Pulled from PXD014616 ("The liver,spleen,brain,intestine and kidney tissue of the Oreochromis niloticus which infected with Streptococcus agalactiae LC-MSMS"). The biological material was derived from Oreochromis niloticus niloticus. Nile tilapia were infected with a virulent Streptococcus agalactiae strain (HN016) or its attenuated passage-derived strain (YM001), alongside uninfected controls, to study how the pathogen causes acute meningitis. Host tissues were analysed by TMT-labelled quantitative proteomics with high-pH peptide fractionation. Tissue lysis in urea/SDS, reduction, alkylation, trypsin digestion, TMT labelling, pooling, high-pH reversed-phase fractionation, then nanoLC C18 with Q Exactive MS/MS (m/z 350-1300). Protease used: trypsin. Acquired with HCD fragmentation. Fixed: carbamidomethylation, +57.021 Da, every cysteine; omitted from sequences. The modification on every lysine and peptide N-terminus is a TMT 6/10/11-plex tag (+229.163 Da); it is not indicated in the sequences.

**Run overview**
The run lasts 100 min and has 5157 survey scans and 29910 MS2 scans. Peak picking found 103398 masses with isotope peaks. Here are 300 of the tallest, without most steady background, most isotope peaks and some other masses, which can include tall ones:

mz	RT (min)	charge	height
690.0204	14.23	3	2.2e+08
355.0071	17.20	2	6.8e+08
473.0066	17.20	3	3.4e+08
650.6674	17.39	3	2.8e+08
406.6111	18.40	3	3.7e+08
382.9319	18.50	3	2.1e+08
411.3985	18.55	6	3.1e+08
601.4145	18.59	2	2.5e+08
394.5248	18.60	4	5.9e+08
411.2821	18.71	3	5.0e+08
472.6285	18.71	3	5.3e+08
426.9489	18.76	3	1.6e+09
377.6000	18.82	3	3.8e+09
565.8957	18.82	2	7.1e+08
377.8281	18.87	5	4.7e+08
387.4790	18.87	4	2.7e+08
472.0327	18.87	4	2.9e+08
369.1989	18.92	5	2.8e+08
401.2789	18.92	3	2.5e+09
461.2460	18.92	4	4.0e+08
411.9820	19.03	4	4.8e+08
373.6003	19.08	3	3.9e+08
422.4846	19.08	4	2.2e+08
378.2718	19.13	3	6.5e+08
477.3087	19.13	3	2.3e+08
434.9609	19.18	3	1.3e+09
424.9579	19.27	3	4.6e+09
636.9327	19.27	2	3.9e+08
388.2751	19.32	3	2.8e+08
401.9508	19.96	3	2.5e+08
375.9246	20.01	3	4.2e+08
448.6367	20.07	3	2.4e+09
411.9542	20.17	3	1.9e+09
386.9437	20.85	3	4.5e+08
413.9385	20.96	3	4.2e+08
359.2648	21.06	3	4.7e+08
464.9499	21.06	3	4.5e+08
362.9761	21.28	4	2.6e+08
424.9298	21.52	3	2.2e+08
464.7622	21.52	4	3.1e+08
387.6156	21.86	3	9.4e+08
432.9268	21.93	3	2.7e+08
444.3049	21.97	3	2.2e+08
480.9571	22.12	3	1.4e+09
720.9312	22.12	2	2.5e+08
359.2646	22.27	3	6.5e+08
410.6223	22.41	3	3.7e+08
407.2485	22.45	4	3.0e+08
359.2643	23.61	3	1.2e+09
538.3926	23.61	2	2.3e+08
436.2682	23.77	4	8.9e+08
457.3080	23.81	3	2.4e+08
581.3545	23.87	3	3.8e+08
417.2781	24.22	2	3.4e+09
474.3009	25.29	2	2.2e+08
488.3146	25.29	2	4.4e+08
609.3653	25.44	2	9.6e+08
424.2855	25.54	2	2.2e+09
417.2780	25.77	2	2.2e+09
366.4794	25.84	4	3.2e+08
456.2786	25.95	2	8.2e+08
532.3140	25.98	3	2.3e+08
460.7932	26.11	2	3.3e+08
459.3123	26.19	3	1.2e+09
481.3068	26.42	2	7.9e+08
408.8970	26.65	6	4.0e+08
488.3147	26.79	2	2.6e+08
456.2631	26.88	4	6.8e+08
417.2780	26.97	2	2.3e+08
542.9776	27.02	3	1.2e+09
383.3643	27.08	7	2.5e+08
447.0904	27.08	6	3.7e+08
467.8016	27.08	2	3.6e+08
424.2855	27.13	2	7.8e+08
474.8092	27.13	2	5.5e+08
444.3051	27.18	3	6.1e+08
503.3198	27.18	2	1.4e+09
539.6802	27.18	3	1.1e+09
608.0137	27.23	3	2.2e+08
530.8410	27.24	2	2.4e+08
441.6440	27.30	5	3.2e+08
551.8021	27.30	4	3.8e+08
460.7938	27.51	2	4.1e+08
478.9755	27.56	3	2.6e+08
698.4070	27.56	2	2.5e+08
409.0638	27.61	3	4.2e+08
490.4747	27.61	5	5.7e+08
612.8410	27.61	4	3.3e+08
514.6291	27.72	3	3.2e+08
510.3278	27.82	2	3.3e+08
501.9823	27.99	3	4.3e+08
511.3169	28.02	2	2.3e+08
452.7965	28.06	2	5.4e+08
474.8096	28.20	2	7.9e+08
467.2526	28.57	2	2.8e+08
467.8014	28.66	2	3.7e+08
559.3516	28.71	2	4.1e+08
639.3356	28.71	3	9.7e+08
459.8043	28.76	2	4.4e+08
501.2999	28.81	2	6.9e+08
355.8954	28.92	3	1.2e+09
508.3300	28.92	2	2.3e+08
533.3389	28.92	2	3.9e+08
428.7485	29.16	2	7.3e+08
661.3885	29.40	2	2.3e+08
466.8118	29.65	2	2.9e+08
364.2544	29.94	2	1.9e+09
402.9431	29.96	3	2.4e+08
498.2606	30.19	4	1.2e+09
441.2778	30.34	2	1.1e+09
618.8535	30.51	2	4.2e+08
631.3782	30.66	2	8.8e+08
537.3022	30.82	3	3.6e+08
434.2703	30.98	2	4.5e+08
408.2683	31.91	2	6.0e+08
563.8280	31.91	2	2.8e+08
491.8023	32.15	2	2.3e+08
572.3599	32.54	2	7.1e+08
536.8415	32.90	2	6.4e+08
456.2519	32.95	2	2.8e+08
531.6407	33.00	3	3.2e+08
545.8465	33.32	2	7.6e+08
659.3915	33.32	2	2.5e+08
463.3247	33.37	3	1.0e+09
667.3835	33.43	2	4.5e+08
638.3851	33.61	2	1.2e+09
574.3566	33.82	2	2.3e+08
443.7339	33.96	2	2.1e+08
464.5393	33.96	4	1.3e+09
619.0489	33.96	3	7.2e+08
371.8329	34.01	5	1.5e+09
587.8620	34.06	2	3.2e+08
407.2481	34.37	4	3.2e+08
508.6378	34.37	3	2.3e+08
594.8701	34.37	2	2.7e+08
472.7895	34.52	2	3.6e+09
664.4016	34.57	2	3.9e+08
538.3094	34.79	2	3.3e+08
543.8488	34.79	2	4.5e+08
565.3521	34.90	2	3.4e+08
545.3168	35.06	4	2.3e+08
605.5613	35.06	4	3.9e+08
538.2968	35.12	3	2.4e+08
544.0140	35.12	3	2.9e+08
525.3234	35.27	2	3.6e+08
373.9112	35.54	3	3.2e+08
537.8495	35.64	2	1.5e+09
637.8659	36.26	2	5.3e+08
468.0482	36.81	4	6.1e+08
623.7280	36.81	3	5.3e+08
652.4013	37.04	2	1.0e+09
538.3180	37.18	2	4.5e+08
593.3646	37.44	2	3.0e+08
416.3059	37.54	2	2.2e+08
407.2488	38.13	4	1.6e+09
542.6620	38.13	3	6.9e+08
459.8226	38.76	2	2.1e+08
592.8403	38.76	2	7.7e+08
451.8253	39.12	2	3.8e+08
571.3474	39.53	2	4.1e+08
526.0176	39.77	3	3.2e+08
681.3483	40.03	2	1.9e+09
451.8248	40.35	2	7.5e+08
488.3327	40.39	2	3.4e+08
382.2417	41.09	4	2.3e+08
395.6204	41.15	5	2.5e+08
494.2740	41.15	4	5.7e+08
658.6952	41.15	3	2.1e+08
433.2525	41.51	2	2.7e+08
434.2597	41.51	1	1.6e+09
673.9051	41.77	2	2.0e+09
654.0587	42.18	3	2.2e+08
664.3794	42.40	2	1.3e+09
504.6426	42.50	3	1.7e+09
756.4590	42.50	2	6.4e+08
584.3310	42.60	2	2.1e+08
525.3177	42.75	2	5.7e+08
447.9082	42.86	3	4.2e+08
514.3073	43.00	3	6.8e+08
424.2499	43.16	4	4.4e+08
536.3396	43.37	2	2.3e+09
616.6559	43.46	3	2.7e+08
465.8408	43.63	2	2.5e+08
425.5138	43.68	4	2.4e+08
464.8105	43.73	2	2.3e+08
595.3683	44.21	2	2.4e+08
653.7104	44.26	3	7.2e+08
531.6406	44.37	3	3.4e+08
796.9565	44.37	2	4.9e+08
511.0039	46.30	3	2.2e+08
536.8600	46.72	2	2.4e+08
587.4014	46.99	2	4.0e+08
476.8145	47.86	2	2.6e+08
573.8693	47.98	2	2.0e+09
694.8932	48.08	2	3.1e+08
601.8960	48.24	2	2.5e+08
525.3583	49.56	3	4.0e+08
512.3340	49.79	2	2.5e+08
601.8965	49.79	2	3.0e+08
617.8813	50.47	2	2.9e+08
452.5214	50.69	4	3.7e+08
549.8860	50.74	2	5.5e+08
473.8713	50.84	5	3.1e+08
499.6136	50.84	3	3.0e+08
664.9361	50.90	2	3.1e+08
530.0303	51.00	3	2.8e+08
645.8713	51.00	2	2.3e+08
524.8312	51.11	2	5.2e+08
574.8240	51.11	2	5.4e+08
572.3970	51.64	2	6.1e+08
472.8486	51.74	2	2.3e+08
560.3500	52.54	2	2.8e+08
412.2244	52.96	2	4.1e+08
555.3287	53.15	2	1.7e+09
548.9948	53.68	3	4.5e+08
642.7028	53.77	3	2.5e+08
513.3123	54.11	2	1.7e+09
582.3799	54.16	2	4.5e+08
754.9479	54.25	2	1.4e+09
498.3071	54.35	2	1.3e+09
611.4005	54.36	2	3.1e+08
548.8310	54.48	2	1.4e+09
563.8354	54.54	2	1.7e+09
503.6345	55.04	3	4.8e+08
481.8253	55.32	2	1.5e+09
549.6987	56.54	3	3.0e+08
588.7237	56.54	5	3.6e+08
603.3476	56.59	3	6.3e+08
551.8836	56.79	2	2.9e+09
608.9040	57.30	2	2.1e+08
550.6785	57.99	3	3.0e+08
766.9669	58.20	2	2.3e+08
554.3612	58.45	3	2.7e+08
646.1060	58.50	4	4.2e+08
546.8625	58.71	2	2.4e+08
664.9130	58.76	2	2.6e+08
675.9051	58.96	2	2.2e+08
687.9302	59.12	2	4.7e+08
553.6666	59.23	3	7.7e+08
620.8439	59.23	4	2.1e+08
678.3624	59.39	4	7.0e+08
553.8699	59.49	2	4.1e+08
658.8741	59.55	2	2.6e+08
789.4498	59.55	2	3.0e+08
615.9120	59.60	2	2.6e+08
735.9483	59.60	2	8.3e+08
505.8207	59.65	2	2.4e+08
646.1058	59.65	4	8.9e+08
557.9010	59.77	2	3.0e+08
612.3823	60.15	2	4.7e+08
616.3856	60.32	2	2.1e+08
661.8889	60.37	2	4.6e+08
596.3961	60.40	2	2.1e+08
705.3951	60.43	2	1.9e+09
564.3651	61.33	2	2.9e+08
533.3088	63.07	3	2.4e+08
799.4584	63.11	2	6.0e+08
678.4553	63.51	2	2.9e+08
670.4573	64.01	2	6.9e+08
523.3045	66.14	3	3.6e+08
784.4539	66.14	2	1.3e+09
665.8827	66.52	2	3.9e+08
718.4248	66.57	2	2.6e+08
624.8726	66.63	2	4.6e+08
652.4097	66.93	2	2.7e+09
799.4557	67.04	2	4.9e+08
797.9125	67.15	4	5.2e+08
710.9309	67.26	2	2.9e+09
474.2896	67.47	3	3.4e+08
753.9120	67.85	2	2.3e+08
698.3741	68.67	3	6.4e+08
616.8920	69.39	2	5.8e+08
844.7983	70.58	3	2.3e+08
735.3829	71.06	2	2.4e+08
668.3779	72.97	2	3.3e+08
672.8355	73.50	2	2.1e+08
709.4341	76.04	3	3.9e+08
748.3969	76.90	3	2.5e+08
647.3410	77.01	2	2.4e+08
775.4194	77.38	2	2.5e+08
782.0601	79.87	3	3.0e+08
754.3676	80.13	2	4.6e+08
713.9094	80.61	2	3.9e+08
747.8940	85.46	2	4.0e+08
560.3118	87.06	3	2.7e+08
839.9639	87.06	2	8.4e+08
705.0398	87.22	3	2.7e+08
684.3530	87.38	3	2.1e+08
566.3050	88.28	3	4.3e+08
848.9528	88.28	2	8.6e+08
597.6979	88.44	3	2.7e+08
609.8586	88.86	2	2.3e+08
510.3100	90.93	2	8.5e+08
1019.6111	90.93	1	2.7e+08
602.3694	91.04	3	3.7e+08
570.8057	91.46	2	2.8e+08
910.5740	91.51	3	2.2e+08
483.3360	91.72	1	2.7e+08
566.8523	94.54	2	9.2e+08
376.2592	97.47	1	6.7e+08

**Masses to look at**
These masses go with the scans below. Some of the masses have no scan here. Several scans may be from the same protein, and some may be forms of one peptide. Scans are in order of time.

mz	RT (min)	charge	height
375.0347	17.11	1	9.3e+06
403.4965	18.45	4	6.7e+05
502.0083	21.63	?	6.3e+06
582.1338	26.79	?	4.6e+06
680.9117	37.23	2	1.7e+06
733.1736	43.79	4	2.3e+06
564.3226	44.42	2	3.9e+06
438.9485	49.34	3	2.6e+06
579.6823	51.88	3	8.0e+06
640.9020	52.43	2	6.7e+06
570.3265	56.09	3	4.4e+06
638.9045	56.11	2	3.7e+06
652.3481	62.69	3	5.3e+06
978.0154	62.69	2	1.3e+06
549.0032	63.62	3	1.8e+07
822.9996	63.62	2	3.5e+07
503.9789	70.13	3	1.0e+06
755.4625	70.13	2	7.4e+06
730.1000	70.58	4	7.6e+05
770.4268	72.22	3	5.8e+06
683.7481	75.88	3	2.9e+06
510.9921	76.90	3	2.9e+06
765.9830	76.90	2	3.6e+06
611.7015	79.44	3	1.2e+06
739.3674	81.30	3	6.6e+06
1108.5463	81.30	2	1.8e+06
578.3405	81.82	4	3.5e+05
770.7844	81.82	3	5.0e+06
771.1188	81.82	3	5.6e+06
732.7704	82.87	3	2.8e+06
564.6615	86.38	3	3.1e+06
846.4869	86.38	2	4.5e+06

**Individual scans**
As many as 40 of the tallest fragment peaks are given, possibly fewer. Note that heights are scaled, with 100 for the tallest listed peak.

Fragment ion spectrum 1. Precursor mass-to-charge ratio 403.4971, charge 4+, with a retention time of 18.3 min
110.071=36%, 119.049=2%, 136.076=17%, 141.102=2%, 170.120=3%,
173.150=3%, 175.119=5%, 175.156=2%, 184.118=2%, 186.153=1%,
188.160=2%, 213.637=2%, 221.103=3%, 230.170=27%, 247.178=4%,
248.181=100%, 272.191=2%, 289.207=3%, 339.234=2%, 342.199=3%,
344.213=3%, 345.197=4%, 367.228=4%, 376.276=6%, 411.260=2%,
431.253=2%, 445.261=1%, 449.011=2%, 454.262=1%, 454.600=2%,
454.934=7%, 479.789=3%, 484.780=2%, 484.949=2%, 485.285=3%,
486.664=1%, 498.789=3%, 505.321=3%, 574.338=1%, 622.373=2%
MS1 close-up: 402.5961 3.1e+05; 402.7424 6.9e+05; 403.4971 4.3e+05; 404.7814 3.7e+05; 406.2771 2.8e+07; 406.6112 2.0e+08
Likeliest peptide: no reliable match

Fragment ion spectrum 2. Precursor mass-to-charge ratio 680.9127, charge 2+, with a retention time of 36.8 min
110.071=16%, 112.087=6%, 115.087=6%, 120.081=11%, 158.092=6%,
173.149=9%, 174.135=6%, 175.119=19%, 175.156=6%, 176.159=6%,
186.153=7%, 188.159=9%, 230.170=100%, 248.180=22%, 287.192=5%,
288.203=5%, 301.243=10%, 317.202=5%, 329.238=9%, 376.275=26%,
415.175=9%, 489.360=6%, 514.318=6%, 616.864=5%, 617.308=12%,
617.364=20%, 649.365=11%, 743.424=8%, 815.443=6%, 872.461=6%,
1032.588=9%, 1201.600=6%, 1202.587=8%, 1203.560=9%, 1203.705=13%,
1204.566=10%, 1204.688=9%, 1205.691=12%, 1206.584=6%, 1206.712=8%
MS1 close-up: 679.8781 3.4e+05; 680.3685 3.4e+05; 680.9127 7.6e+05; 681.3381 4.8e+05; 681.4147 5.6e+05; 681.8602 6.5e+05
Likeliest peptide: VGQSEAALK [moderate]
Source protein: Dedicator of cytokinesis 11 (dock11, A0A669CQE6), if the peptide is right
Annotated peaks:
- 230.170: cleaved tag
- 301.243: a1
- 329.238: b1
- 376.275: y1
- 489.360: y2
- 514.318: b3
- 872.461: b7
- 1032.588: y8

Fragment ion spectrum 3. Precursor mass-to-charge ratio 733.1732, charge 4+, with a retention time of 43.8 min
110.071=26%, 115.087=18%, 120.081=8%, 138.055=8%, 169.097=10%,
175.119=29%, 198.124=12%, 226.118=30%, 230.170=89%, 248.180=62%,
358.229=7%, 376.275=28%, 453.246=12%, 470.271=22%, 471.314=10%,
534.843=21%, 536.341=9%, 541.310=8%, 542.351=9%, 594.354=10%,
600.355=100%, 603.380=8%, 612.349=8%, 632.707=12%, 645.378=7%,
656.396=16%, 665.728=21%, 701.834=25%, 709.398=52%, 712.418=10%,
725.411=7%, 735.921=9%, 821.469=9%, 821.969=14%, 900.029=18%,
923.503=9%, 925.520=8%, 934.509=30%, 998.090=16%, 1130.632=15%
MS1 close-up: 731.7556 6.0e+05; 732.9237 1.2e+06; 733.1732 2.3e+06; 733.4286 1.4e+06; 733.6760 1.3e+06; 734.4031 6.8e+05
Likeliest peptide: GVLKPDKEEDPVPQPAAPPTR selected as M+1 [high]
Source protein: Apoptotic chromatin condensation inducer 1b (acin1b, A0A669DR66)
Annotated peaks:
- 169.097: internal PA
- 175.119: y1
- 198.124: internal PQ-CO
- 226.118: internal PQ
- 230.170: cleaved tag
- 453.246: y4-NH3
- 470.271: y4
- 534.843: b6++
- 541.310: y5
- 600.355: b10+++
- 612.349: y6
- 632.707: b11+++
- 665.728: b12+++
- 709.398: y7
- 900.029: b10++
- 934.509: y9
- 998.090: b12++
- 1130.632: y11

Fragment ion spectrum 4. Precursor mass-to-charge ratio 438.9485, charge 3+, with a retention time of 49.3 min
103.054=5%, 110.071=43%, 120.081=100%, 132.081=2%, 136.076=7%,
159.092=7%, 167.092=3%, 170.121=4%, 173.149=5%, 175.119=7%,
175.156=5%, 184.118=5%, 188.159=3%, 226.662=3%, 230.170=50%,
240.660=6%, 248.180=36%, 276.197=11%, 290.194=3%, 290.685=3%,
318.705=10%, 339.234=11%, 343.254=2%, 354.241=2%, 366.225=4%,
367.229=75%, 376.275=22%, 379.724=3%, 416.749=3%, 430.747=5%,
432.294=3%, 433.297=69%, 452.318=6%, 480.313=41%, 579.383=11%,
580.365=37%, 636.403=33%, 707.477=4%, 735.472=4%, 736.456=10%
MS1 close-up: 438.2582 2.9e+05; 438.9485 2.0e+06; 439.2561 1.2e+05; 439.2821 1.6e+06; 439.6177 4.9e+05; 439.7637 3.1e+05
Likeliest peptide: HLVGVFGK [very high]
Source protein: Nuclear GTPase SLIP-GC (LOC102080332, I3KKD4)
Annotated peaks:
- 110.071: H immonium
- 120.081: F immonium
- 184.118: b1++
- 230.170: cleaved tag
- 240.660: b2++
- 290.194: b3++
- 290.685: y3++
- 318.705: b4++
- 339.234: a1
- 367.229: b1
- 376.275: y1
- 433.297: y2
- 452.318: a2
- 480.313: b2
- 579.383: b3
- 580.365: y3
- 636.403: b4
- 707.477: a5
- 735.472: b5
- 736.456: y5

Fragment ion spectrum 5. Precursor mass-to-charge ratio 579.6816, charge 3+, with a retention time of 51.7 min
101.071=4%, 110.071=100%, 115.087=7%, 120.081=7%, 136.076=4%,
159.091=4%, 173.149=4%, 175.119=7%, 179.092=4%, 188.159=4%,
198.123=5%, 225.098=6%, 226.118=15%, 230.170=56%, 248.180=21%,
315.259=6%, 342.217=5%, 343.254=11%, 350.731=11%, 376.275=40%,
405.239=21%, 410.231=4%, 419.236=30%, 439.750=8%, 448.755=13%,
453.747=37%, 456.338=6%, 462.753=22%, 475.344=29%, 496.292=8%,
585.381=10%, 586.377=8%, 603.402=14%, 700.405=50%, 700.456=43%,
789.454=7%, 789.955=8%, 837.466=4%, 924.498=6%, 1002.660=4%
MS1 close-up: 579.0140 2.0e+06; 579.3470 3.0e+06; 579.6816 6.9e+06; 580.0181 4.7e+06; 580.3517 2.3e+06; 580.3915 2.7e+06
Likeliest peptide: ILEDHSLPQVK [very high]
Source protein: Pyruvate dehydrogenase E1 component subunit beta (PDHB, I3IV89)
Annotated peaks:
- 101.071: Q immonium
- 110.071: H immonium
- 198.123: internal PQ-CO
- 225.098: internal HS
- 226.118: internal PQ
- 230.170: cleaved tag
- 315.259: a1
- 342.217: y4-NH3++
- 343.254: b1
- 350.731: y4++
- 376.275: y1
- 410.231: b5-H2O++
- 419.236: b5++
- 453.747: b6-H2O++
- 456.338: b2
- 462.753: b6++
- 475.344: y2
- 585.381: b3
- 586.377: y3-NH3
- 603.402: y3
- 700.405: b4
- 700.456: y4
- 837.466: b5
- 924.498: b6

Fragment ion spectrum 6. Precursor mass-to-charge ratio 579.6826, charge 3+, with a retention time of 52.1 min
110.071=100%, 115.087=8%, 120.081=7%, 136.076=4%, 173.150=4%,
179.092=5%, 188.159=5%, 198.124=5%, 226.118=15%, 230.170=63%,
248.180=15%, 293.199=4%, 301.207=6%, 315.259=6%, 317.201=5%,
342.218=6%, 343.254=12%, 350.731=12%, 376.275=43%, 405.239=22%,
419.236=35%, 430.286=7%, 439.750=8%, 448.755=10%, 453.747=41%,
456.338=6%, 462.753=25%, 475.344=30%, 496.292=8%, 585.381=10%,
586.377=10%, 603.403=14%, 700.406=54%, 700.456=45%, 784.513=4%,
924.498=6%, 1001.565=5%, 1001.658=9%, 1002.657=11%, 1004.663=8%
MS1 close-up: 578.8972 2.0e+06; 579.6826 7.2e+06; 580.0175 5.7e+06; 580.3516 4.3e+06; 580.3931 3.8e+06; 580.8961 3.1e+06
The same precursor as scan 5 and at about the same time. Shared peaks include scan 5's b5++, b6, b6++, y1, y2, y3, y4 and y4++.
Likeliest peptide: ILEDHSLPQVK [very high]
Source protein: Pyruvate dehydrogenase E1 component subunit beta (PDHB, I3IV89)
Annotated peaks:
- 110.071: H immonium
- 198.124: internal PQ-CO
- 226.118: internal PQ
- 230.170: cleaved tag
- 315.259: a1
- 342.218: y4-NH3++
- 343.254: b1
- 350.731: y4++
- 376.275: y1
- 419.236: b5++
- 453.747: b6-H2O++
- 456.338: b2
- 462.753: b6++
- 475.344: y2
- 585.381: b3
- 586.377: y3-NH3
- 603.403: y3
- 700.406: b4
- 700.456: y4
- 924.498: b6

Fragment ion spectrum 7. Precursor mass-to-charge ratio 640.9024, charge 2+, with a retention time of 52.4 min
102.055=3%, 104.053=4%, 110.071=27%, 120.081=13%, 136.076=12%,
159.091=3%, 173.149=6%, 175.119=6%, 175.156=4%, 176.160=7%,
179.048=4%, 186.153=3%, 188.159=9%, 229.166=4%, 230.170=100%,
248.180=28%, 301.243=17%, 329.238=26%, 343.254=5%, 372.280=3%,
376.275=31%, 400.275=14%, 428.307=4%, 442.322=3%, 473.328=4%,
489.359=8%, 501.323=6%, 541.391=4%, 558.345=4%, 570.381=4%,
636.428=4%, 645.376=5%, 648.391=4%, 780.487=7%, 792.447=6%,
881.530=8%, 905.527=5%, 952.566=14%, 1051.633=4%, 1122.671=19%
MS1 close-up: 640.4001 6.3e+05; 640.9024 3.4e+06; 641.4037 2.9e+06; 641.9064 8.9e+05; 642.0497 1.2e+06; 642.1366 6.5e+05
Likeliest peptide: VATGSFLK [very high]
Source protein: PurE domain-containing protein (PAICS, I3J459)
Annotated peaks:
- 120.081: F immonium
- 230.170: cleaved tag
- 301.243: a1
- 329.238: b1
- 372.280: a2
- 376.275: y1
- 400.275: b2
- 473.328: a3
- 489.359: y2
- 501.323: b3
- 558.345: b4
- 636.428: y3
- 645.376: b5
- 780.487: y5
- 792.447: b6
- 881.530: y6
- 905.527: b7
- 952.566: y7

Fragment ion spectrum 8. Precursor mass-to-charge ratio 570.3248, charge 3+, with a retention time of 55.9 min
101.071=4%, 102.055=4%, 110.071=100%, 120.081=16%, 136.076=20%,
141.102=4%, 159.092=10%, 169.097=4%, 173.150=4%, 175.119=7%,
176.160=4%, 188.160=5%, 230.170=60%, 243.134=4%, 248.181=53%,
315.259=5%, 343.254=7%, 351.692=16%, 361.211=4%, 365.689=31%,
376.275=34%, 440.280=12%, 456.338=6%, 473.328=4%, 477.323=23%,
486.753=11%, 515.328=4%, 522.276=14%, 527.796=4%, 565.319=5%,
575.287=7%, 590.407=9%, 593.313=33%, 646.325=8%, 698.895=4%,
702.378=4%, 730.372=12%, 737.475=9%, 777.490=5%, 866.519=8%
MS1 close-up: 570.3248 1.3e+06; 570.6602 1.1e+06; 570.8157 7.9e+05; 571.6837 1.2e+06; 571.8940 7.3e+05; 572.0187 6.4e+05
Likeliest peptide: YEAHIEFITK [very high]
Source protein: Nuclear GTPase SLIP-GC (LOC102080332, I3KKD4)
Annotated peaks:
- 102.055: E immonium
- 110.071: H immonium
- 120.081: F immonium
- 136.076: Y immonium
- 230.170: cleaved tag
- 243.134: internal IE
- 365.689: b4++
- 376.275: y1
- 477.323: y2
- 486.753: b6++
- 522.276: b2
- 565.319: a3
- 590.407: y3
- 593.313: b3
- 702.378: a4
- 730.372: b4
- 737.475: y4
- 866.519: y5

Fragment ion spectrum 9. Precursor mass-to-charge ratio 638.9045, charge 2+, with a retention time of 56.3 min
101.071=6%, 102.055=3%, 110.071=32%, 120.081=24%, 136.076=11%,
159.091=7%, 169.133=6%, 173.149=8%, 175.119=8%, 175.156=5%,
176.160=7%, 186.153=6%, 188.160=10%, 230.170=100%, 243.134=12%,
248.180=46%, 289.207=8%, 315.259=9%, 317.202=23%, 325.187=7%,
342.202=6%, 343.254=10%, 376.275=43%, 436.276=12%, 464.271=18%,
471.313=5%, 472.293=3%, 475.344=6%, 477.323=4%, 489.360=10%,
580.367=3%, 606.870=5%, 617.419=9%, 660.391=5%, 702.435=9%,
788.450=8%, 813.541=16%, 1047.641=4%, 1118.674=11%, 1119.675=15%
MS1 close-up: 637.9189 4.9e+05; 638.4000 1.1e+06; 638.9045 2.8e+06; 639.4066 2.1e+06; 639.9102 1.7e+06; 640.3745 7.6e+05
Likeliest peptide: not identified

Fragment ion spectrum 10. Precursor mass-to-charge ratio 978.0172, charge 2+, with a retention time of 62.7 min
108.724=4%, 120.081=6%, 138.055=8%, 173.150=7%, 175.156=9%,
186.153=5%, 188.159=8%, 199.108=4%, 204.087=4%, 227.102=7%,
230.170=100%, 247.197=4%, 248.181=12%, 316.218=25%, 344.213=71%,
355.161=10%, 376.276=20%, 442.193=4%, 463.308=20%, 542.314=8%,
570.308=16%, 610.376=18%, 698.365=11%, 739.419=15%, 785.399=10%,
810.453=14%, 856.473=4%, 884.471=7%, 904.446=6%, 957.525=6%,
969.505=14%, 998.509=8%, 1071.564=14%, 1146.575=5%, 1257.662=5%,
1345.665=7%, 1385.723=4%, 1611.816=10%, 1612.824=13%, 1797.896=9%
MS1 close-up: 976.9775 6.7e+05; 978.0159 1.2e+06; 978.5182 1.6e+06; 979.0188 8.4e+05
Likeliest peptide: NPEQSVNFAEFSK [very high]
Source protein: High mobility group protein B2 (LOC100700790, A0A669DK69)
Annotated peaks:
- 120.081: F immonium
- 199.108: internal PE-CO
- 227.102: internal PE
- 230.170: cleaved tag
- 316.218: a1
- 344.213: b1
- 355.161: internal PEQ
- 376.276: y1
- 442.193: internal PEQS
- 463.308: y2
- 542.314: a3
- 570.308: b3
- 610.376: y3
- 698.365: b4
- 739.419: y4
- 785.399: b5
- 810.453: y5
- 856.473: a6
- 884.471: b6
- 957.525: y6
- 969.505: precursor-NH3++
- 998.509: b7
- 1071.564: y7
- 1257.662: y9
- 1345.665: b10
- 1385.723: y10
- 1611.816: y12
- 1612.824: y12 M+1

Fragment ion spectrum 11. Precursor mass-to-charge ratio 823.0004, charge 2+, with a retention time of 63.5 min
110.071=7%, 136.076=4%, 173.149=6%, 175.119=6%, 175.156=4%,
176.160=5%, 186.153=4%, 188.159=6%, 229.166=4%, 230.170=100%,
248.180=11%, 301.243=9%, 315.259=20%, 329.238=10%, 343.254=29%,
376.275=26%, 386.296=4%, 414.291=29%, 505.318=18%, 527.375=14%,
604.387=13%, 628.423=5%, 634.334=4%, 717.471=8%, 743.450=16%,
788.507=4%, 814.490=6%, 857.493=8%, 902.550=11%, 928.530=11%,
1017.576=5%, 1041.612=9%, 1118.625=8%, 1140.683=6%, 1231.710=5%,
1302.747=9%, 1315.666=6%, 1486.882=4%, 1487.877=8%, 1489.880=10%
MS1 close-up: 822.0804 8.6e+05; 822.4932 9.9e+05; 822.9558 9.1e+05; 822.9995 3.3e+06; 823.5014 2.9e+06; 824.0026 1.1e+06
Likeliest peptide: IALTDNALVEK [very high]
Source protein: Large ribosomal subunit protein uL30 (RPL7, A0A669C8W7)
Annotated peaks:
- 230.170: cleaved tag
- 315.259: a1
- 343.254: b1
- 376.275: y1
- 386.296: a2
- 414.291: b2
- 505.318: y2
- 527.375: b3
- 604.387: y3
- 628.423: b4
- 717.471: y4
- 743.450: b5
- 788.507: y5
- 814.490: precursor-NH3++
- 857.493: b6
- 902.550: y6
- 928.530: b7
- 1017.576: y7
- 1041.612: b8
- 1118.625: y8
- 1140.683: b9
- 1231.710: y9
- 1302.747: y10

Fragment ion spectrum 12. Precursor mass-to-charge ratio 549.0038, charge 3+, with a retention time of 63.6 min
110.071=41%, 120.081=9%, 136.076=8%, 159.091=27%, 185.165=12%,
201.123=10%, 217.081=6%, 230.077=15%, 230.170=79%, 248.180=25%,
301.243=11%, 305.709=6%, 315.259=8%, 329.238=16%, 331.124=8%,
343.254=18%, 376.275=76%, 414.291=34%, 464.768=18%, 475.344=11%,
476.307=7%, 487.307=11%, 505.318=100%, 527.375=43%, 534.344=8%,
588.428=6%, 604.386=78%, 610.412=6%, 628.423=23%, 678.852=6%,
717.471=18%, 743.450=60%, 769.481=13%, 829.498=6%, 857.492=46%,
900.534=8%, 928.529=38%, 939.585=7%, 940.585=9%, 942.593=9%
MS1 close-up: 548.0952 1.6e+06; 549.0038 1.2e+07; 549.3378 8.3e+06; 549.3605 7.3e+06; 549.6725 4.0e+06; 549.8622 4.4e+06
Same neutral mass as scan 11, in a different charge state and at about the same time. Recurring here: that scan's b4, b5, b6, b7, y1, y2, y3 and y4.
Likeliest peptide: IALTDNALVEK [very high]
Source protein: Large ribosomal subunit protein uL30 (RPL7, A0A669C8W7)
Annotated peaks:
- 217.081: internal TD
- 230.077: internal DN
- 230.170: cleaved tag
- 315.259: a1
- 331.124: internal TDN
- 343.254: b1
- 376.275: y1
- 414.291: b2
- 487.307: y2-H2O
- 505.318: y2
- 527.375: b3
- 604.386: y3
- 610.412: b4-H2O
- 628.423: b4
- 717.471: y4
- 743.450: b5
- 829.498: a6
- 857.492: b6
- 900.534: a7
- 928.529: b7

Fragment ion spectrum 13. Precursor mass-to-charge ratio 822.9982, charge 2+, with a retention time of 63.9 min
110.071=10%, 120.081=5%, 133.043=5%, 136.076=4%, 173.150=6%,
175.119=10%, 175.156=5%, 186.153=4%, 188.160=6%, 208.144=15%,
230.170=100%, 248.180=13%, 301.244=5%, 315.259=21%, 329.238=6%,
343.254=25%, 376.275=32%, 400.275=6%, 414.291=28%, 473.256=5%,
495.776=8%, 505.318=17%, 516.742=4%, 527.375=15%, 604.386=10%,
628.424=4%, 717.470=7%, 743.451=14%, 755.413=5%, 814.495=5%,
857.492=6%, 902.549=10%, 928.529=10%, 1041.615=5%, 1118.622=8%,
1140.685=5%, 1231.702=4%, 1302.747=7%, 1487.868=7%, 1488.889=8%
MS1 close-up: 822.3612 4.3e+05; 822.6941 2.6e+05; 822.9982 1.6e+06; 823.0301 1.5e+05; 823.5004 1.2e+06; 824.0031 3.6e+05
The same precursor as scan 11 and at about the same time. The peaks in common include that scan's y1, y2, y3, y4, y6, y8, y9 and y10.
Likeliest peptide: IALTDNALVEK [very high]
Source protein: Large ribosomal subunit protein uL30 (RPL7, A0A669C8W7)
Annotated peaks:
- 230.170: cleaved tag
- 315.259: a1
- 343.254: b1
- 376.275: y1
- 414.291: b2
- 505.318: y2
- 527.375: b3
- 604.386: y3
- 628.424: b4
- 717.470: y4
- 743.451: b5
- 814.495: precursor-NH3++
- 857.492: b6
- 902.549: y6
- 928.529: b7
- 1041.615: b8
- 1118.622: y8
- 1140.685: b9
- 1231.702: y9
- 1302.747: y10

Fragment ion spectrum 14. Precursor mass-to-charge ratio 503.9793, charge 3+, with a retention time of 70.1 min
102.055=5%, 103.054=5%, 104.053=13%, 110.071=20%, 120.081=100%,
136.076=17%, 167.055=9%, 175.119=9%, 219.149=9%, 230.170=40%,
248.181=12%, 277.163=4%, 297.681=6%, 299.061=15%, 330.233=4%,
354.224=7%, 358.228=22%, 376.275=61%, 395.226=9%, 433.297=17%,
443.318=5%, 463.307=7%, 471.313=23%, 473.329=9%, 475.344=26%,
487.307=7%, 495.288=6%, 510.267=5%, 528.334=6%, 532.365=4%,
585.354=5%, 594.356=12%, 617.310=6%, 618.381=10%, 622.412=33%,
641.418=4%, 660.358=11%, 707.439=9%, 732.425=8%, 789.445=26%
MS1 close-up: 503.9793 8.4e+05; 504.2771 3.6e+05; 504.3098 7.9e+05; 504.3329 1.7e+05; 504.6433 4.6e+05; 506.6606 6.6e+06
Likeliest peptide: QIFNGVFVK [very high]
Source protein: Large ribosomal subunit protein uL30 (RPL7, A0A669C8W7)
Annotated peaks:
- 120.081: F immonium
- 230.170: cleaved tag
- 330.233: a1
- 358.228: b1
- 376.275: y1
- 443.318: a2
- 471.313: b2
- 475.344: y2
- 618.381: b3
- 622.412: y3
- 732.425: b4
- 789.445: b5
Apparently also in the isolation window: HGAVIMAAVGK (3+), giving y2 433.297, b3 495.288, y3 532.365, b4 594.356, b5 707.439

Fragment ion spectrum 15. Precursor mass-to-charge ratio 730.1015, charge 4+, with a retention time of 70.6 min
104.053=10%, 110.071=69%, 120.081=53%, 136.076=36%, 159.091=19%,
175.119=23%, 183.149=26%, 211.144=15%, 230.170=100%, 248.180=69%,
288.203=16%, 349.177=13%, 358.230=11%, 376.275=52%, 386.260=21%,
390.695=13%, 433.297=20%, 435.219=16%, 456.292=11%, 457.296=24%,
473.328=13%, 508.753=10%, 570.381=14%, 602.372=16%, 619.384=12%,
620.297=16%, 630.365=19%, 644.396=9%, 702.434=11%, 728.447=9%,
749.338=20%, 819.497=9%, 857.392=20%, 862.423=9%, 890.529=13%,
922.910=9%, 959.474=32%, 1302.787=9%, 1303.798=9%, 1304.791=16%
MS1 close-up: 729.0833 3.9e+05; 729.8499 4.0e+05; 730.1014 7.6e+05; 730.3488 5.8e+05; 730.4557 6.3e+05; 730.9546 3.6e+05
Likeliest peptide: QHSDTAFIASHCEMIPIEWVCR selected as M+1 [high]
Source protein: PurE domain-containing protein (PAICS, I3J459)
Annotated peaks:
- 104.053: M immonium
- 110.071: H immonium
- 120.081: F immonium
- 159.091: W immonium
- 175.119: y1
- 230.170: cleaved tag
- 349.177: b4++
- 358.230: b1
- 390.695: b5-H2O++
- 435.219: b6++
- 508.753: b7++
- 620.297: y4
- 749.338: y5
- 857.392: b13++
- 862.423: y6
- 922.910: b14++
- 959.474: y7

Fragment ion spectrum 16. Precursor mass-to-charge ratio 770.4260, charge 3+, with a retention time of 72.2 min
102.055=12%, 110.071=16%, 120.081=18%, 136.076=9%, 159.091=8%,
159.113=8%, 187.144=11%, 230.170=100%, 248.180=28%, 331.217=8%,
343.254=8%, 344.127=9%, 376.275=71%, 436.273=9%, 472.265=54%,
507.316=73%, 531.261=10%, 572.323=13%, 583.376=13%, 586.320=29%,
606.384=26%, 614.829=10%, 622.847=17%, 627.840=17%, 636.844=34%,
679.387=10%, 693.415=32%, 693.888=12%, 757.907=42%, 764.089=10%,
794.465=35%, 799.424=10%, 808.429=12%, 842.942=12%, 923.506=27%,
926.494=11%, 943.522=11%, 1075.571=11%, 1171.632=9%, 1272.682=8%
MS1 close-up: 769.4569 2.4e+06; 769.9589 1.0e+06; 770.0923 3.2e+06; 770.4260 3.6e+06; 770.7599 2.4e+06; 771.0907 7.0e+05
Likeliest peptide: TIRPMDVETIETSVMK selected as M+1 [very high]
Source protein: Pyruvate dehydrogenase E1 component subunit beta (PDHB, I3IV89)
Annotated peaks:
- 102.055: E immonium
- 230.170: cleaved tag
- 331.217: b1
- 344.127: internal PMD
- 376.275: y1
- 472.265: b6++
- 507.316: y2
- 583.376: b3-NH3
- 586.320: b8++
- 606.384: y3
- 627.840: b9-H2O++
- 636.844: b9++
- 693.415: y4
- 757.907: b11++
- 764.089: precursor-H2O+++
- 794.465: y5
- 799.424: b12-H2O++
- 808.429: b12++
- 842.942: b13-H2O++
- 923.506: y6
- 926.494: b6-NH3
- 943.522: b6
- 1171.632: b8
- 1272.682: b9

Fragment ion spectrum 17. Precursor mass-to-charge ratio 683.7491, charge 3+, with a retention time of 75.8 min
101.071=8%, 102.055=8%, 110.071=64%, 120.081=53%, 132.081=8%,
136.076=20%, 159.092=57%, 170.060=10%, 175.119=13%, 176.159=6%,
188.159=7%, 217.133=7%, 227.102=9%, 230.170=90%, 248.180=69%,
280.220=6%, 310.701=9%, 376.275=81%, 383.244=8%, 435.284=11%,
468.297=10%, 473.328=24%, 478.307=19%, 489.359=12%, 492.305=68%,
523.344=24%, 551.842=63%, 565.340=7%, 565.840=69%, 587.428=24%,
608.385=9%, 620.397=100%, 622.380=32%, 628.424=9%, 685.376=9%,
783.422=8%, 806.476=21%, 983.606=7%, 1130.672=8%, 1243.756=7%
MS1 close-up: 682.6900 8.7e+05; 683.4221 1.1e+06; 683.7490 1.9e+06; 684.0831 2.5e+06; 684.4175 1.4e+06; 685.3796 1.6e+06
Likeliest peptide: KPANNFLWPFK [very high]
Source protein: Large ribosomal subunit protein uL30 (RPL7, A0A669C8W7)
Annotated peaks:
- 120.081: F immonium
- 159.092: W immonium
- 230.170: cleaved tag
- 310.701: y3++
- 376.275: y1
- 435.284: b4++
- 492.305: b5++
- 523.344: y2
- 565.840: b6++
- 587.428: b1
- 620.397: y3
- 622.380: b7++
- 806.476: y4
- 983.606: b5
- 1130.672: b6
- 1243.756: b7

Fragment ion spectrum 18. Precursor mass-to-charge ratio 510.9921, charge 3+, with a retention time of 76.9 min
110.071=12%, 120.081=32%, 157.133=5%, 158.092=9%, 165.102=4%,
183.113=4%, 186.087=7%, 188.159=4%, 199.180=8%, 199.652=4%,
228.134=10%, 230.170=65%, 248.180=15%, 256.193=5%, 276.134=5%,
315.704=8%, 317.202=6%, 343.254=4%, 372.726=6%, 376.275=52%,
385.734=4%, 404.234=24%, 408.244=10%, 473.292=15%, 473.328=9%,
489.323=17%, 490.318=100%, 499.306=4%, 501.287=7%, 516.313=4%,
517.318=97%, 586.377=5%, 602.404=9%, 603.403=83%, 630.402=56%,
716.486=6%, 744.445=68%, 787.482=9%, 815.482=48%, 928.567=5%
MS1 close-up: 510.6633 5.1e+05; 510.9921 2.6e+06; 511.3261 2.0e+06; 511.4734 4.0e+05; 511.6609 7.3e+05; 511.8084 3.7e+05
Likeliest peptide: SSLINAIINK [very high]
Source protein: Nuclear GTPase SLIP-GC (LOC102080332, I3KKD4)
Annotated peaks:
- 158.092: internal NA-CO
- 186.087: internal NA
- 228.134: internal IN
- 230.170: cleaved tag
- 317.202: b1
- 376.275: y1
- 404.234: b2
- 473.292: y2-NH3
- 489.323: a3
- 490.318: y2
- 499.306: b3-H2O
- 517.318: b3
- 586.377: y3-NH3
- 602.404: a4
- 603.403: y3
- 630.402: b4
- 716.486: y4
- 744.445: b5
- 787.482: a6
- 815.482: b6
- 928.567: b7

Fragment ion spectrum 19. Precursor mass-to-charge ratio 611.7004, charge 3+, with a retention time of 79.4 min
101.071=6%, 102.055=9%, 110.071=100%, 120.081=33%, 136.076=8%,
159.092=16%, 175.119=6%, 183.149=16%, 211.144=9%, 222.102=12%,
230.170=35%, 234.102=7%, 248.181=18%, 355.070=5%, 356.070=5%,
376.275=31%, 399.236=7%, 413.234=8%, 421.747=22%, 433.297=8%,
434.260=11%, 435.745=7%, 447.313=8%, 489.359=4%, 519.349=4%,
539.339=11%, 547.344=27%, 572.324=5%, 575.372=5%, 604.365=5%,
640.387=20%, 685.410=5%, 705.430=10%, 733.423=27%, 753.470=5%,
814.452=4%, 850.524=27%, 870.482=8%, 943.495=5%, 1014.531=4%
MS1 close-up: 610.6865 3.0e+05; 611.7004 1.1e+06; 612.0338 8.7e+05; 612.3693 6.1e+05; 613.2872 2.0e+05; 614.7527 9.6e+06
Likeliest peptide: GFLWHIPLTYK [very high]
Source protein: Aminopeptidase (ERAP2, A0A669E2J8)
Annotated peaks:
- 110.071: H immonium
- 120.081: F immonium
- 136.076: Y immonium
- 159.092: W immonium
- 183.149: internal IP-CO
- 211.144: internal IP
- 230.170: cleaved tag
- 376.275: y1
- 434.260: b2
- 435.745: b5++
- 519.349: a3
- 539.339: y2
- 547.344: b3
- 640.387: y3
- 705.430: a4
- 733.423: b4
- 753.470: y4
- 850.524: y5
- 870.482: b5
Apparently also in the isolation window: LNDLEEALQQAK (3+), giving y2 447.313, b3 572.324, y3 575.372, b4 685.410, b5 814.452, b6 943.495, b7 1014.531

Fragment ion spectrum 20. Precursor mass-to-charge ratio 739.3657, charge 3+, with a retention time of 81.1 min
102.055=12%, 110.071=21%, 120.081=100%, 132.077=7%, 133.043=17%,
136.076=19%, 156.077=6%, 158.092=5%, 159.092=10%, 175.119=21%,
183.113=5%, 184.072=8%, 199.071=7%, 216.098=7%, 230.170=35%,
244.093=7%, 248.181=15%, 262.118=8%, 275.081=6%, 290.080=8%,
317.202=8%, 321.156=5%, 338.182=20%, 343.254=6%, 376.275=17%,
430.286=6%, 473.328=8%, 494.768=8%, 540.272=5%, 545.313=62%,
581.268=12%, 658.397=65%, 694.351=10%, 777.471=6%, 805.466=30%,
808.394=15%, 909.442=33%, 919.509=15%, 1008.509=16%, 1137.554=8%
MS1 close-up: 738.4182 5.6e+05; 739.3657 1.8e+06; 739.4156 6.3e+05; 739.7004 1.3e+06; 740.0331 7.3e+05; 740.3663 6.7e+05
Likeliest peptide: SLDLFNCEVTNLNEYR [very high]
Source protein: Acidic leucine-rich nuclear phosphoprotein 32 family member (ANP32D, I3JE25)
Annotated peaks:
- 102.055: E immonium
- 120.081: F immonium
- 133.043: C(cam) immonium
- 136.076: Y immonium
- 158.092: y1-NH3
- 175.119: y1
- 216.098: internal TN
- 230.170: cleaved tag
- 244.093: internal NE
- 262.118: internal FN
- 275.081: internal NC
- 290.080: internal CE
- 317.202: b1
- 321.156: y2-NH3
- 338.182: y2
- 430.286: b2
- 545.313: b3
- 581.268: y4
- 658.397: b4
- 694.351: y5
- 777.471: a5
- 805.466: b5
- 808.394: y6
- 909.442: y7
- 919.509: b6
- 1008.509: y8
- 1137.554: y9

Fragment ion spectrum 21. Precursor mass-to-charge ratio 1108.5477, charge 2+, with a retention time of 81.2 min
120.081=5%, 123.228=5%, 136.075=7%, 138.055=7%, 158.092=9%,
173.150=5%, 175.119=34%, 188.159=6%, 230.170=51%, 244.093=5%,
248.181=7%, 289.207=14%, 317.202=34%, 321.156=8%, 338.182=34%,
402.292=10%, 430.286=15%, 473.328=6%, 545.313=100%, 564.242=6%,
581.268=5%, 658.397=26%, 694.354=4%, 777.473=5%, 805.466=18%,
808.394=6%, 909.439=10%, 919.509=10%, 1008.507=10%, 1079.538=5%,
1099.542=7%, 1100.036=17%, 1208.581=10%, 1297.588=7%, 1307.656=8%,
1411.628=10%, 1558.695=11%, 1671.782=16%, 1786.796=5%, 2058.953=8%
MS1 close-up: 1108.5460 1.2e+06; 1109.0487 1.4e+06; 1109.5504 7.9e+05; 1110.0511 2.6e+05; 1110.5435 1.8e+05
The same neutral mass as scan 20, in a different charge state and at about the same time. Shared peaks include that scan's b6, y1, y2, y4, y5, y6, y7 and y8.
Likeliest peptide: SLDLFNCEVTNLNEYR [very high]
Source protein: Acidic leucine-rich nuclear phosphoprotein 32 family member (ANP32D, I3JE25)
Annotated peaks:
- 120.081: F immonium
- 136.075: Y immonium
- 158.092: y1-NH3
- 175.119: y1
- 230.170: cleaved tag
- 244.093: internal NE
- 289.207: a1
- 317.202: b1
- 321.156: y2-NH3
- 338.182: y2
- 402.292: a2
- 430.286: b2
- 545.313: b3
- 564.242: y4-NH3
- 581.268: y4
- 658.397: b4
- 694.354: y5
- 777.473: a5
- 805.466: b5
- 808.394: y6
- 909.439: y7
- 919.509: b6
- 1008.507: y8
- 1079.538: b7
- 1099.542: precursor-H2O++
- 1100.036: precursor-NH3++
- 1208.581: b8
- 1297.588: y10
- 1307.656: b9
- 1411.628: y11
- 1558.695: y12
- 1671.782: y13
- 1786.796: y14

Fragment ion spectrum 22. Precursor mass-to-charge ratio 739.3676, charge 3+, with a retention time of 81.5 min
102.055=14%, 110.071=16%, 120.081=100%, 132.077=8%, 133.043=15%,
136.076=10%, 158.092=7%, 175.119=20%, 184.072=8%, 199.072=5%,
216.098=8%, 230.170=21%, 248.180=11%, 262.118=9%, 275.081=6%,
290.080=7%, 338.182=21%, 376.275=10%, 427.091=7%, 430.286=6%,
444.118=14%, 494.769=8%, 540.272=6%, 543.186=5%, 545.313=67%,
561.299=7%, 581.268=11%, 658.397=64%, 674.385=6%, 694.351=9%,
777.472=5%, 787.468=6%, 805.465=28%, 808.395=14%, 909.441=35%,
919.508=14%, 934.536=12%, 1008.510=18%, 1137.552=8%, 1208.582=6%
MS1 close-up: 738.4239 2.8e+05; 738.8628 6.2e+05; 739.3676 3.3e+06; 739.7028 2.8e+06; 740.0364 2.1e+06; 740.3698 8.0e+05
The same neutral mass as scan 21, in a different charge state and at about the same time. Shared peaks include that scan's b8, y1, y2, y4, y5, y6, y7 and y8.
Likeliest peptide: SLDLFNCEVTNLNEYR [very high]
Source protein: Acidic leucine-rich nuclear phosphoprotein 32 family member (ANP32D, I3JE25)
Annotated peaks:
- 102.055: E immonium
- 120.081: F immonium
- 133.043: C(cam) immonium
- 136.076: Y immonium
- 158.092: y1-NH3
- 175.119: y1
- 216.098: internal TN
- 230.170: cleaved tag
- 262.118: internal FN
- 275.081: internal NC
- 290.080: internal CE
- 338.182: y2
- 430.286: b2
- 545.313: b3
- 581.268: y4
- 658.397: b4
- 694.351: y5
- 777.472: a5
- 805.465: b5
- 808.395: y6
- 909.441: y7
- 919.508: b6
- 1008.510: y8
- 1137.552: y9
- 1208.582: b8

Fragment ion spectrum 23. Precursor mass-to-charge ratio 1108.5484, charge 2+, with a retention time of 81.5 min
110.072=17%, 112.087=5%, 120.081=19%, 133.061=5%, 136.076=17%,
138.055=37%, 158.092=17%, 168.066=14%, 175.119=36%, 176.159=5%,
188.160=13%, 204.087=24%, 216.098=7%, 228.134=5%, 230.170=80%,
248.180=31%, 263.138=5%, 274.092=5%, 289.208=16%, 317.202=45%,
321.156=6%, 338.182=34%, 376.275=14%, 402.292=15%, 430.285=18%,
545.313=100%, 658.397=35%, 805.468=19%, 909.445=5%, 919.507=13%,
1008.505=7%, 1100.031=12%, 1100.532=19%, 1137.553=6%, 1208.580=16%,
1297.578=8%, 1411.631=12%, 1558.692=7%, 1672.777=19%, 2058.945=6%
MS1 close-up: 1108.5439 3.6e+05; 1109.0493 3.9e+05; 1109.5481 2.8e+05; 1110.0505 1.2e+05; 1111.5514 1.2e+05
The same neutral mass as scan 22, in a different charge state and at about the same time. The peaks in common include scan 22's b5, b6, b8, y1, y2, y7, y8 and y9.
Likeliest peptide: SLDLFNCEVTNLNEYR [very high]
Source protein: Acidic leucine-rich nuclear phosphoprotein 32 family member (ANP32D, I3JE25)
Annotated peaks:
- 112.087: R-NH3 immonium
- 120.081: F immonium
- 136.076: Y immonium
- 158.092: y1-NH3
- 175.119: y1
- 216.098: internal TN
- 228.134: internal NL
- 230.170: cleaved tag
- 289.208: a1
- 317.202: b1
- 321.156: y2-NH3
- 338.182: y2
- 402.292: a2
- 430.285: b2
- 545.313: b3
- 658.397: b4
- 805.468: b5
- 909.445: y7
- 919.507: b6
- 1008.505: y8
- 1100.031: precursor-NH3++
- 1100.532: precursor-NH3++ M+1
- 1137.553: y9
- 1208.580: b8
- 1297.578: y10
- 1411.631: y11
- 1558.692: y12

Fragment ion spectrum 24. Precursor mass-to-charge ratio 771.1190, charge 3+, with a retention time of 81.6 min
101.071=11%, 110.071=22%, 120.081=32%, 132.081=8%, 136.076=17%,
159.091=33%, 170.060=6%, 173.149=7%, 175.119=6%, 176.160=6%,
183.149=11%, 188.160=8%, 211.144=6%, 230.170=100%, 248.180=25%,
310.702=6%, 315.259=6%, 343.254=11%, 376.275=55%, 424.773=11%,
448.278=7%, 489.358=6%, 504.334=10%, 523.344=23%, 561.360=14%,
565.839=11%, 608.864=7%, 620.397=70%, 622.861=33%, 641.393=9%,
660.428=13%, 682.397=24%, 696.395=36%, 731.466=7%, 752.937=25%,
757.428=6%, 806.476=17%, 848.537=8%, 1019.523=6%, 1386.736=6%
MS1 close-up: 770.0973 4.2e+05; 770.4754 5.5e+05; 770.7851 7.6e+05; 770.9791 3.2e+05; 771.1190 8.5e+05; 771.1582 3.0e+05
Likeliest peptide: NFKPANNFLWPFK selected as M+1 [very high]
Source protein: Large ribosomal subunit protein uL30 (RPL7, A0A669C8W7)
Annotated peaks:
- 120.081: F immonium
- 159.091: W immonium
- 230.170: cleaved tag
- 310.702: y3++
- 376.275: y1
- 424.773: b3++
- 523.344: y2
- 565.839: b6++
- 620.397: y3
- 622.861: b7++
- 696.395: b8++
- 752.937: b9++
- 806.476: y4
- 848.537: b3

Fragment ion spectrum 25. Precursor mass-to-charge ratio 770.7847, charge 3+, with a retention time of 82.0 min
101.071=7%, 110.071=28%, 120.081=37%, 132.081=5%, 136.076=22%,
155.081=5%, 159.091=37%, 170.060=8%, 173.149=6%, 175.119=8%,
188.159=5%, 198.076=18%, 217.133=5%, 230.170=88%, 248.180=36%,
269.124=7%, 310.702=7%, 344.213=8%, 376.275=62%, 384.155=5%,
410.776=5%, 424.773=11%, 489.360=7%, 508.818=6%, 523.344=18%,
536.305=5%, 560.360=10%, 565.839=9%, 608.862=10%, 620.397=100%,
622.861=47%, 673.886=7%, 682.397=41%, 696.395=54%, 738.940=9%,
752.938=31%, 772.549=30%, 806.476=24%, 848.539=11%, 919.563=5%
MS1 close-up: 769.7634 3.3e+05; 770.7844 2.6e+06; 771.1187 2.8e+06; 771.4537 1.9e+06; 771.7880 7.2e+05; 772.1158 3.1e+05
Relative to scan 17, this peptide measures about 261.11 Da heavier. Shared peaks include scan 17's y1, y2, y3, y3++ and y4. Shifted by that mass, divided by the ion's charge: that scan's b1 to 848.539 (b3 here), b4++ to 565.839 (b6++ here), b5++ to 622.861 (b7++ here), b6++ to 696.395 (b8++ here), b7++ to 752.938 (b9++ here).
Likeliest peptide: NFKPANNFLWPFK [very high]
Source protein: Large ribosomal subunit protein uL30 (RPL7, A0A669C8W7)
Annotated peaks:
- 120.081: F immonium
- 159.091: W immonium
- 230.170: cleaved tag
- 310.702: y3++
- 344.213: b1
- 376.275: y1
- 424.773: b3++
- 508.818: b5++
- 523.344: y2
- 565.839: b6++
- 620.397: y3
- 622.861: b7++
- 696.395: b8++
- 752.938: b9++
- 806.476: y4
- 848.539: b3
- 919.563: y5

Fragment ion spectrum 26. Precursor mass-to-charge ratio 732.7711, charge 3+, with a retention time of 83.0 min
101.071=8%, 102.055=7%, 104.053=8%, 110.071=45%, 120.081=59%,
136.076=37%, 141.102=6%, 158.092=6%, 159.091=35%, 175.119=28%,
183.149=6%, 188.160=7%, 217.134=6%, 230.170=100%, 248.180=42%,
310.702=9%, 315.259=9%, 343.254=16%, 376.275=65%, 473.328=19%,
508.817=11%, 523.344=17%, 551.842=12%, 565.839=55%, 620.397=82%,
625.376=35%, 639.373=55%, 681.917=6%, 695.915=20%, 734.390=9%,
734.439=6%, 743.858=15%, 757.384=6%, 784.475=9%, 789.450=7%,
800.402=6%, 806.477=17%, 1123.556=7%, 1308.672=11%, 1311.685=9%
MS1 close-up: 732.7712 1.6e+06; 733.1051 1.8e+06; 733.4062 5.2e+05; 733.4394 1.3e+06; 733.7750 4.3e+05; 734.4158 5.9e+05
Relative to scan 25, this peptide measures about 114.04 Da lighter. The peaks in common include that scan's y1, y2, y3, y3++ and y4. Moved by the same mass, divided by the ion's charge: that scan's b6++ to 508.817 (b5++ here), b7++ to 565.839 (b6++ here), b8++ to 639.373 (b7++ here), b9++ to 695.915 (b8++ here).
Likeliest peptide: FKPANNFLWPFK [very high]
Source protein: Large ribosomal subunit protein uL30 (RPL7, A0A669C8W7)
Annotated peaks:
- 120.081: F immonium
- 159.091: W immonium
- 230.170: cleaved tag
- 310.702: y3++
- 376.275: y1
- 508.817: b5++
- 523.344: y2
- 565.839: b6++
- 620.397: y3
- 639.373: b7++
- 695.915: b8++
- 789.450: y4-NH3
- 806.477: y4

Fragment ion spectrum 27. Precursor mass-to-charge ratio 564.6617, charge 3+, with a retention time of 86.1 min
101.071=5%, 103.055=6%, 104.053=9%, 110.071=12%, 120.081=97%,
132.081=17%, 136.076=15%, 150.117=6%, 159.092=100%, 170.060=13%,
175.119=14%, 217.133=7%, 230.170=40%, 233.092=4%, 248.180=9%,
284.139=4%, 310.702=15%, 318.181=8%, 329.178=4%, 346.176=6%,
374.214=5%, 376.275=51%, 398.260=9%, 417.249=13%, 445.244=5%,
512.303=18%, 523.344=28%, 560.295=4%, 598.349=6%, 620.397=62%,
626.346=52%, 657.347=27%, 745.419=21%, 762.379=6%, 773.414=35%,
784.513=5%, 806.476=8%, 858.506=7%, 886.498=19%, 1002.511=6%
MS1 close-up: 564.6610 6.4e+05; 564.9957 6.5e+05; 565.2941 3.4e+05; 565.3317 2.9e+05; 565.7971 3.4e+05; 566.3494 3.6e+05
Against scan 17, the neutral mass is about 357.26 Da lighter. The peaks in common include that scan's y1, y2, y3, y3++ and y4. Moved by the same mass: that scan's b5 to 626.346 (b4 here), b6 to 773.414 (b5 here), b7 to 886.498 (b6 here).
Likeliest peptide: PANNFLWPFK [very high]
Source protein: Large ribosomal subunit protein uL30 (RPL7, A0A669C8W7)
Annotated peaks:
- 120.081: F immonium
- 159.092: W immonium
- 230.170: cleaved tag
- 284.139: internal WP
- 310.702: y3++
- 376.275: y1
- 398.260: b2
- 512.303: b3
- 523.344: y2
- 598.349: a4
- 620.397: y3
- 626.346: b4
- 745.419: a5
- 773.414: b5
- 806.476: y4
- 858.506: a6
- 886.498: b6

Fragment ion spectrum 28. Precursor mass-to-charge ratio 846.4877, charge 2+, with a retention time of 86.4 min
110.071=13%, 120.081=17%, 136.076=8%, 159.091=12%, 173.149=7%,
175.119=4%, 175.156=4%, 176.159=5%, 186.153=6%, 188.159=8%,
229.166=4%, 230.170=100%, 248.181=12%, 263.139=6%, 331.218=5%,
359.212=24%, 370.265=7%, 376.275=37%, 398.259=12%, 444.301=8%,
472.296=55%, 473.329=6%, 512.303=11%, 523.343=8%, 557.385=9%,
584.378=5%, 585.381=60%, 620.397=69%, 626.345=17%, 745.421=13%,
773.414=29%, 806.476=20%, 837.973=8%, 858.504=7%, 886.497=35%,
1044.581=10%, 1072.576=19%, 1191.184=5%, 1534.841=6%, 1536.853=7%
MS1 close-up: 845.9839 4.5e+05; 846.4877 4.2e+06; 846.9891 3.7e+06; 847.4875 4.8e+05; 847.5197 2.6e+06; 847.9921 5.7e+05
The same neutral mass as scan 27, at another charge and at about the same time. The peaks in common include that scan's b3, b4, b5, b6, y1, y2, y3 and y4.
Likeliest peptide: PANNFLWPFK [very high]
Source protein: Large ribosomal subunit protein uL30 (RPL7, A0A669C8W7)
Annotated peaks:
- 120.081: F immonium
- 159.091: W immonium
- 230.170: cleaved tag
- 370.265: a2
- 376.275: y1
- 398.259: b2
- 512.303: b3
- 523.343: y2
- 620.397: y3
- 626.345: b4
- 745.421: a5
- 773.414: b5
- 806.476: y4
- 837.973: precursor-NH3++
- 858.504: a6
- 886.497: b6
- 1044.581: a7
- 1072.576: b7

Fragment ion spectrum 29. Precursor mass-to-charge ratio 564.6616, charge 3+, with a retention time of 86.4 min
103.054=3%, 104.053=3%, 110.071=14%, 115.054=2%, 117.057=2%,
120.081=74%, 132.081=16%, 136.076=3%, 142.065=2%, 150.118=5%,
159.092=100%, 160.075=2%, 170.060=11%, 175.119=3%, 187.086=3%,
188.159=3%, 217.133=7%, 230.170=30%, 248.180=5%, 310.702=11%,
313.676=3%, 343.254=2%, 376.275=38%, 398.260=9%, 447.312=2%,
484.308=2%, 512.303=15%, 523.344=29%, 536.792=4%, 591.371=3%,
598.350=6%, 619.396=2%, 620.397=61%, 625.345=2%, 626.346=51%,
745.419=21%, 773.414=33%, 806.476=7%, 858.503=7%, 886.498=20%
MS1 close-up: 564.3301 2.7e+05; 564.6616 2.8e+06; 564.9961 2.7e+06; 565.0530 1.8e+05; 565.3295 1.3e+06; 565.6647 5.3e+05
Same precursor as scan 27 and at about the same time. Recurring here: that scan's b4, b5, b6, y1, y2, y3, y3++ and y4.
Likeliest peptide: PANNFLWPFK [very high]
Source protein: Large ribosomal subunit protein uL30 (RPL7, A0A669C8W7)
Annotated peaks:
- 120.081: F immonium
- 159.092: W immonium
- 230.170: cleaved tag
- 310.702: y3++
- 376.275: y1
- 398.260: b2
- 484.308: a3
- 512.303: b3
- 523.344: y2
- 598.350: a4
- 620.397: y3
- 626.346: b4
- 745.419: a5
- 773.414: b5
- 806.476: y4
- 858.503: a6
- 886.498: b6

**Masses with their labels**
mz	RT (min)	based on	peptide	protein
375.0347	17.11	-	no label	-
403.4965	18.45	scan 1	no label	-
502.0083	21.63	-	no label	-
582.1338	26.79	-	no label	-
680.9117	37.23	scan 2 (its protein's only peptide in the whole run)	VGQSEAALK (uncertain)	dock11, if the peptide is right (rests on one peptide)
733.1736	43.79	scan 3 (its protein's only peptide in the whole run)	GVLKPDKEEDPVPQPAAPPTR selected as M+1	acin1b (rests on one peptide)
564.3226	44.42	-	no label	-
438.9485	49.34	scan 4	HLVGVFGK	Nuclear GTPase SLIP-GC (I3KKD4)
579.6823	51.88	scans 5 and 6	ILEDHSLPQVK	PDHB
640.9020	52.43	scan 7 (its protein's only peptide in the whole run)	VATGSFLK	PAICS (rests on one peptide)
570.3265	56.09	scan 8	YEAHIEFITK	Nuclear GTPase SLIP-GC (I3KKD4)
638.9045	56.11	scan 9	no label	-
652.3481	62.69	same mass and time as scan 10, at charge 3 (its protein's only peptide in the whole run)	NPEQSVNFAEFSK	High mobility group protein B2 (A0A669DK69) (rests on one peptide)
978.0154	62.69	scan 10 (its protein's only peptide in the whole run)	NPEQSVNFAEFSK	High mobility group protein B2 (A0A669DK69) (rests on one peptide)
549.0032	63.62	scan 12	IALTDNALVEK	RPL7
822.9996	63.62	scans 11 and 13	IALTDNALVEK	RPL7
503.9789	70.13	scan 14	QIFNGVFVK	RPL7
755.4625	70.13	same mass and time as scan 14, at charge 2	QIFNGVFVK	RPL7
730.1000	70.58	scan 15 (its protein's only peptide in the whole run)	QHSDTAFIASHCEMIPIEWVCR selected as M+1	PAICS (rests on one peptide)
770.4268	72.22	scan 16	TIRPMDVETIETSVMK selected as M+1	PDHB
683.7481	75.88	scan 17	KPANNFLWPFK	RPL7
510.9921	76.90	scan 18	SSLINAIINK	Nuclear GTPase SLIP-GC (I3KKD4)
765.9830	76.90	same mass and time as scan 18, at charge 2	SSLINAIINK	Nuclear GTPase SLIP-GC (I3KKD4)
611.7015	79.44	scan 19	GFLWHIPLTYK	ERAP2
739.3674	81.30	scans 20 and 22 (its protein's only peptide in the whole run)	SLDLFNCEVTNLNEYR	ANP32D (rests on one peptide)
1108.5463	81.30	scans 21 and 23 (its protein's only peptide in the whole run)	SLDLFNCEVTNLNEYR	ANP32D (rests on one peptide)
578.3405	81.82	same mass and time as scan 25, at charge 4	NFKPANNFLWPFK	RPL7
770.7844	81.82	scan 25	NFKPANNFLWPFK	RPL7
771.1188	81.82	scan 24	NFKPANNFLWPFK selected as M+1	RPL7
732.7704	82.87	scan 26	FKPANNFLWPFK	RPL7
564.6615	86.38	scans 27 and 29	PANNFLWPFK	RPL7
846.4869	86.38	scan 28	PANNFLWPFK	RPL7

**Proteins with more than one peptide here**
- Scans 4, 8 and 18: 3 peptides of Nuclear GTPase SLIP-GC (LOC102080332, I3KKD4). These scans cover residues 182-189, 195-204 and 231-240 of its 815 residues.
- Scans 5, 6 and 16: 2 peptides of Pyruvate dehydrogenase E1 component subunit beta (PDHB, I3IV89). These scans cover residues 271-286 and 338-348 of its 360 residues.
- Scans 7 and 15: 2 peptides of PurE domain-containing protein (PAICS, I3J459). These scans cover residues 680-701 and 703-710 of its 1025 residues.
- Scans 11, 12, 13, 14, 17, 24, 25, 26, 27, 28 and 29: 6 peptides of Large ribosomal subunit protein uL30 (RPL7, A0A669C8W7). These scans cover residues 113-121, 164-174 and 197-209 of its 245 residues.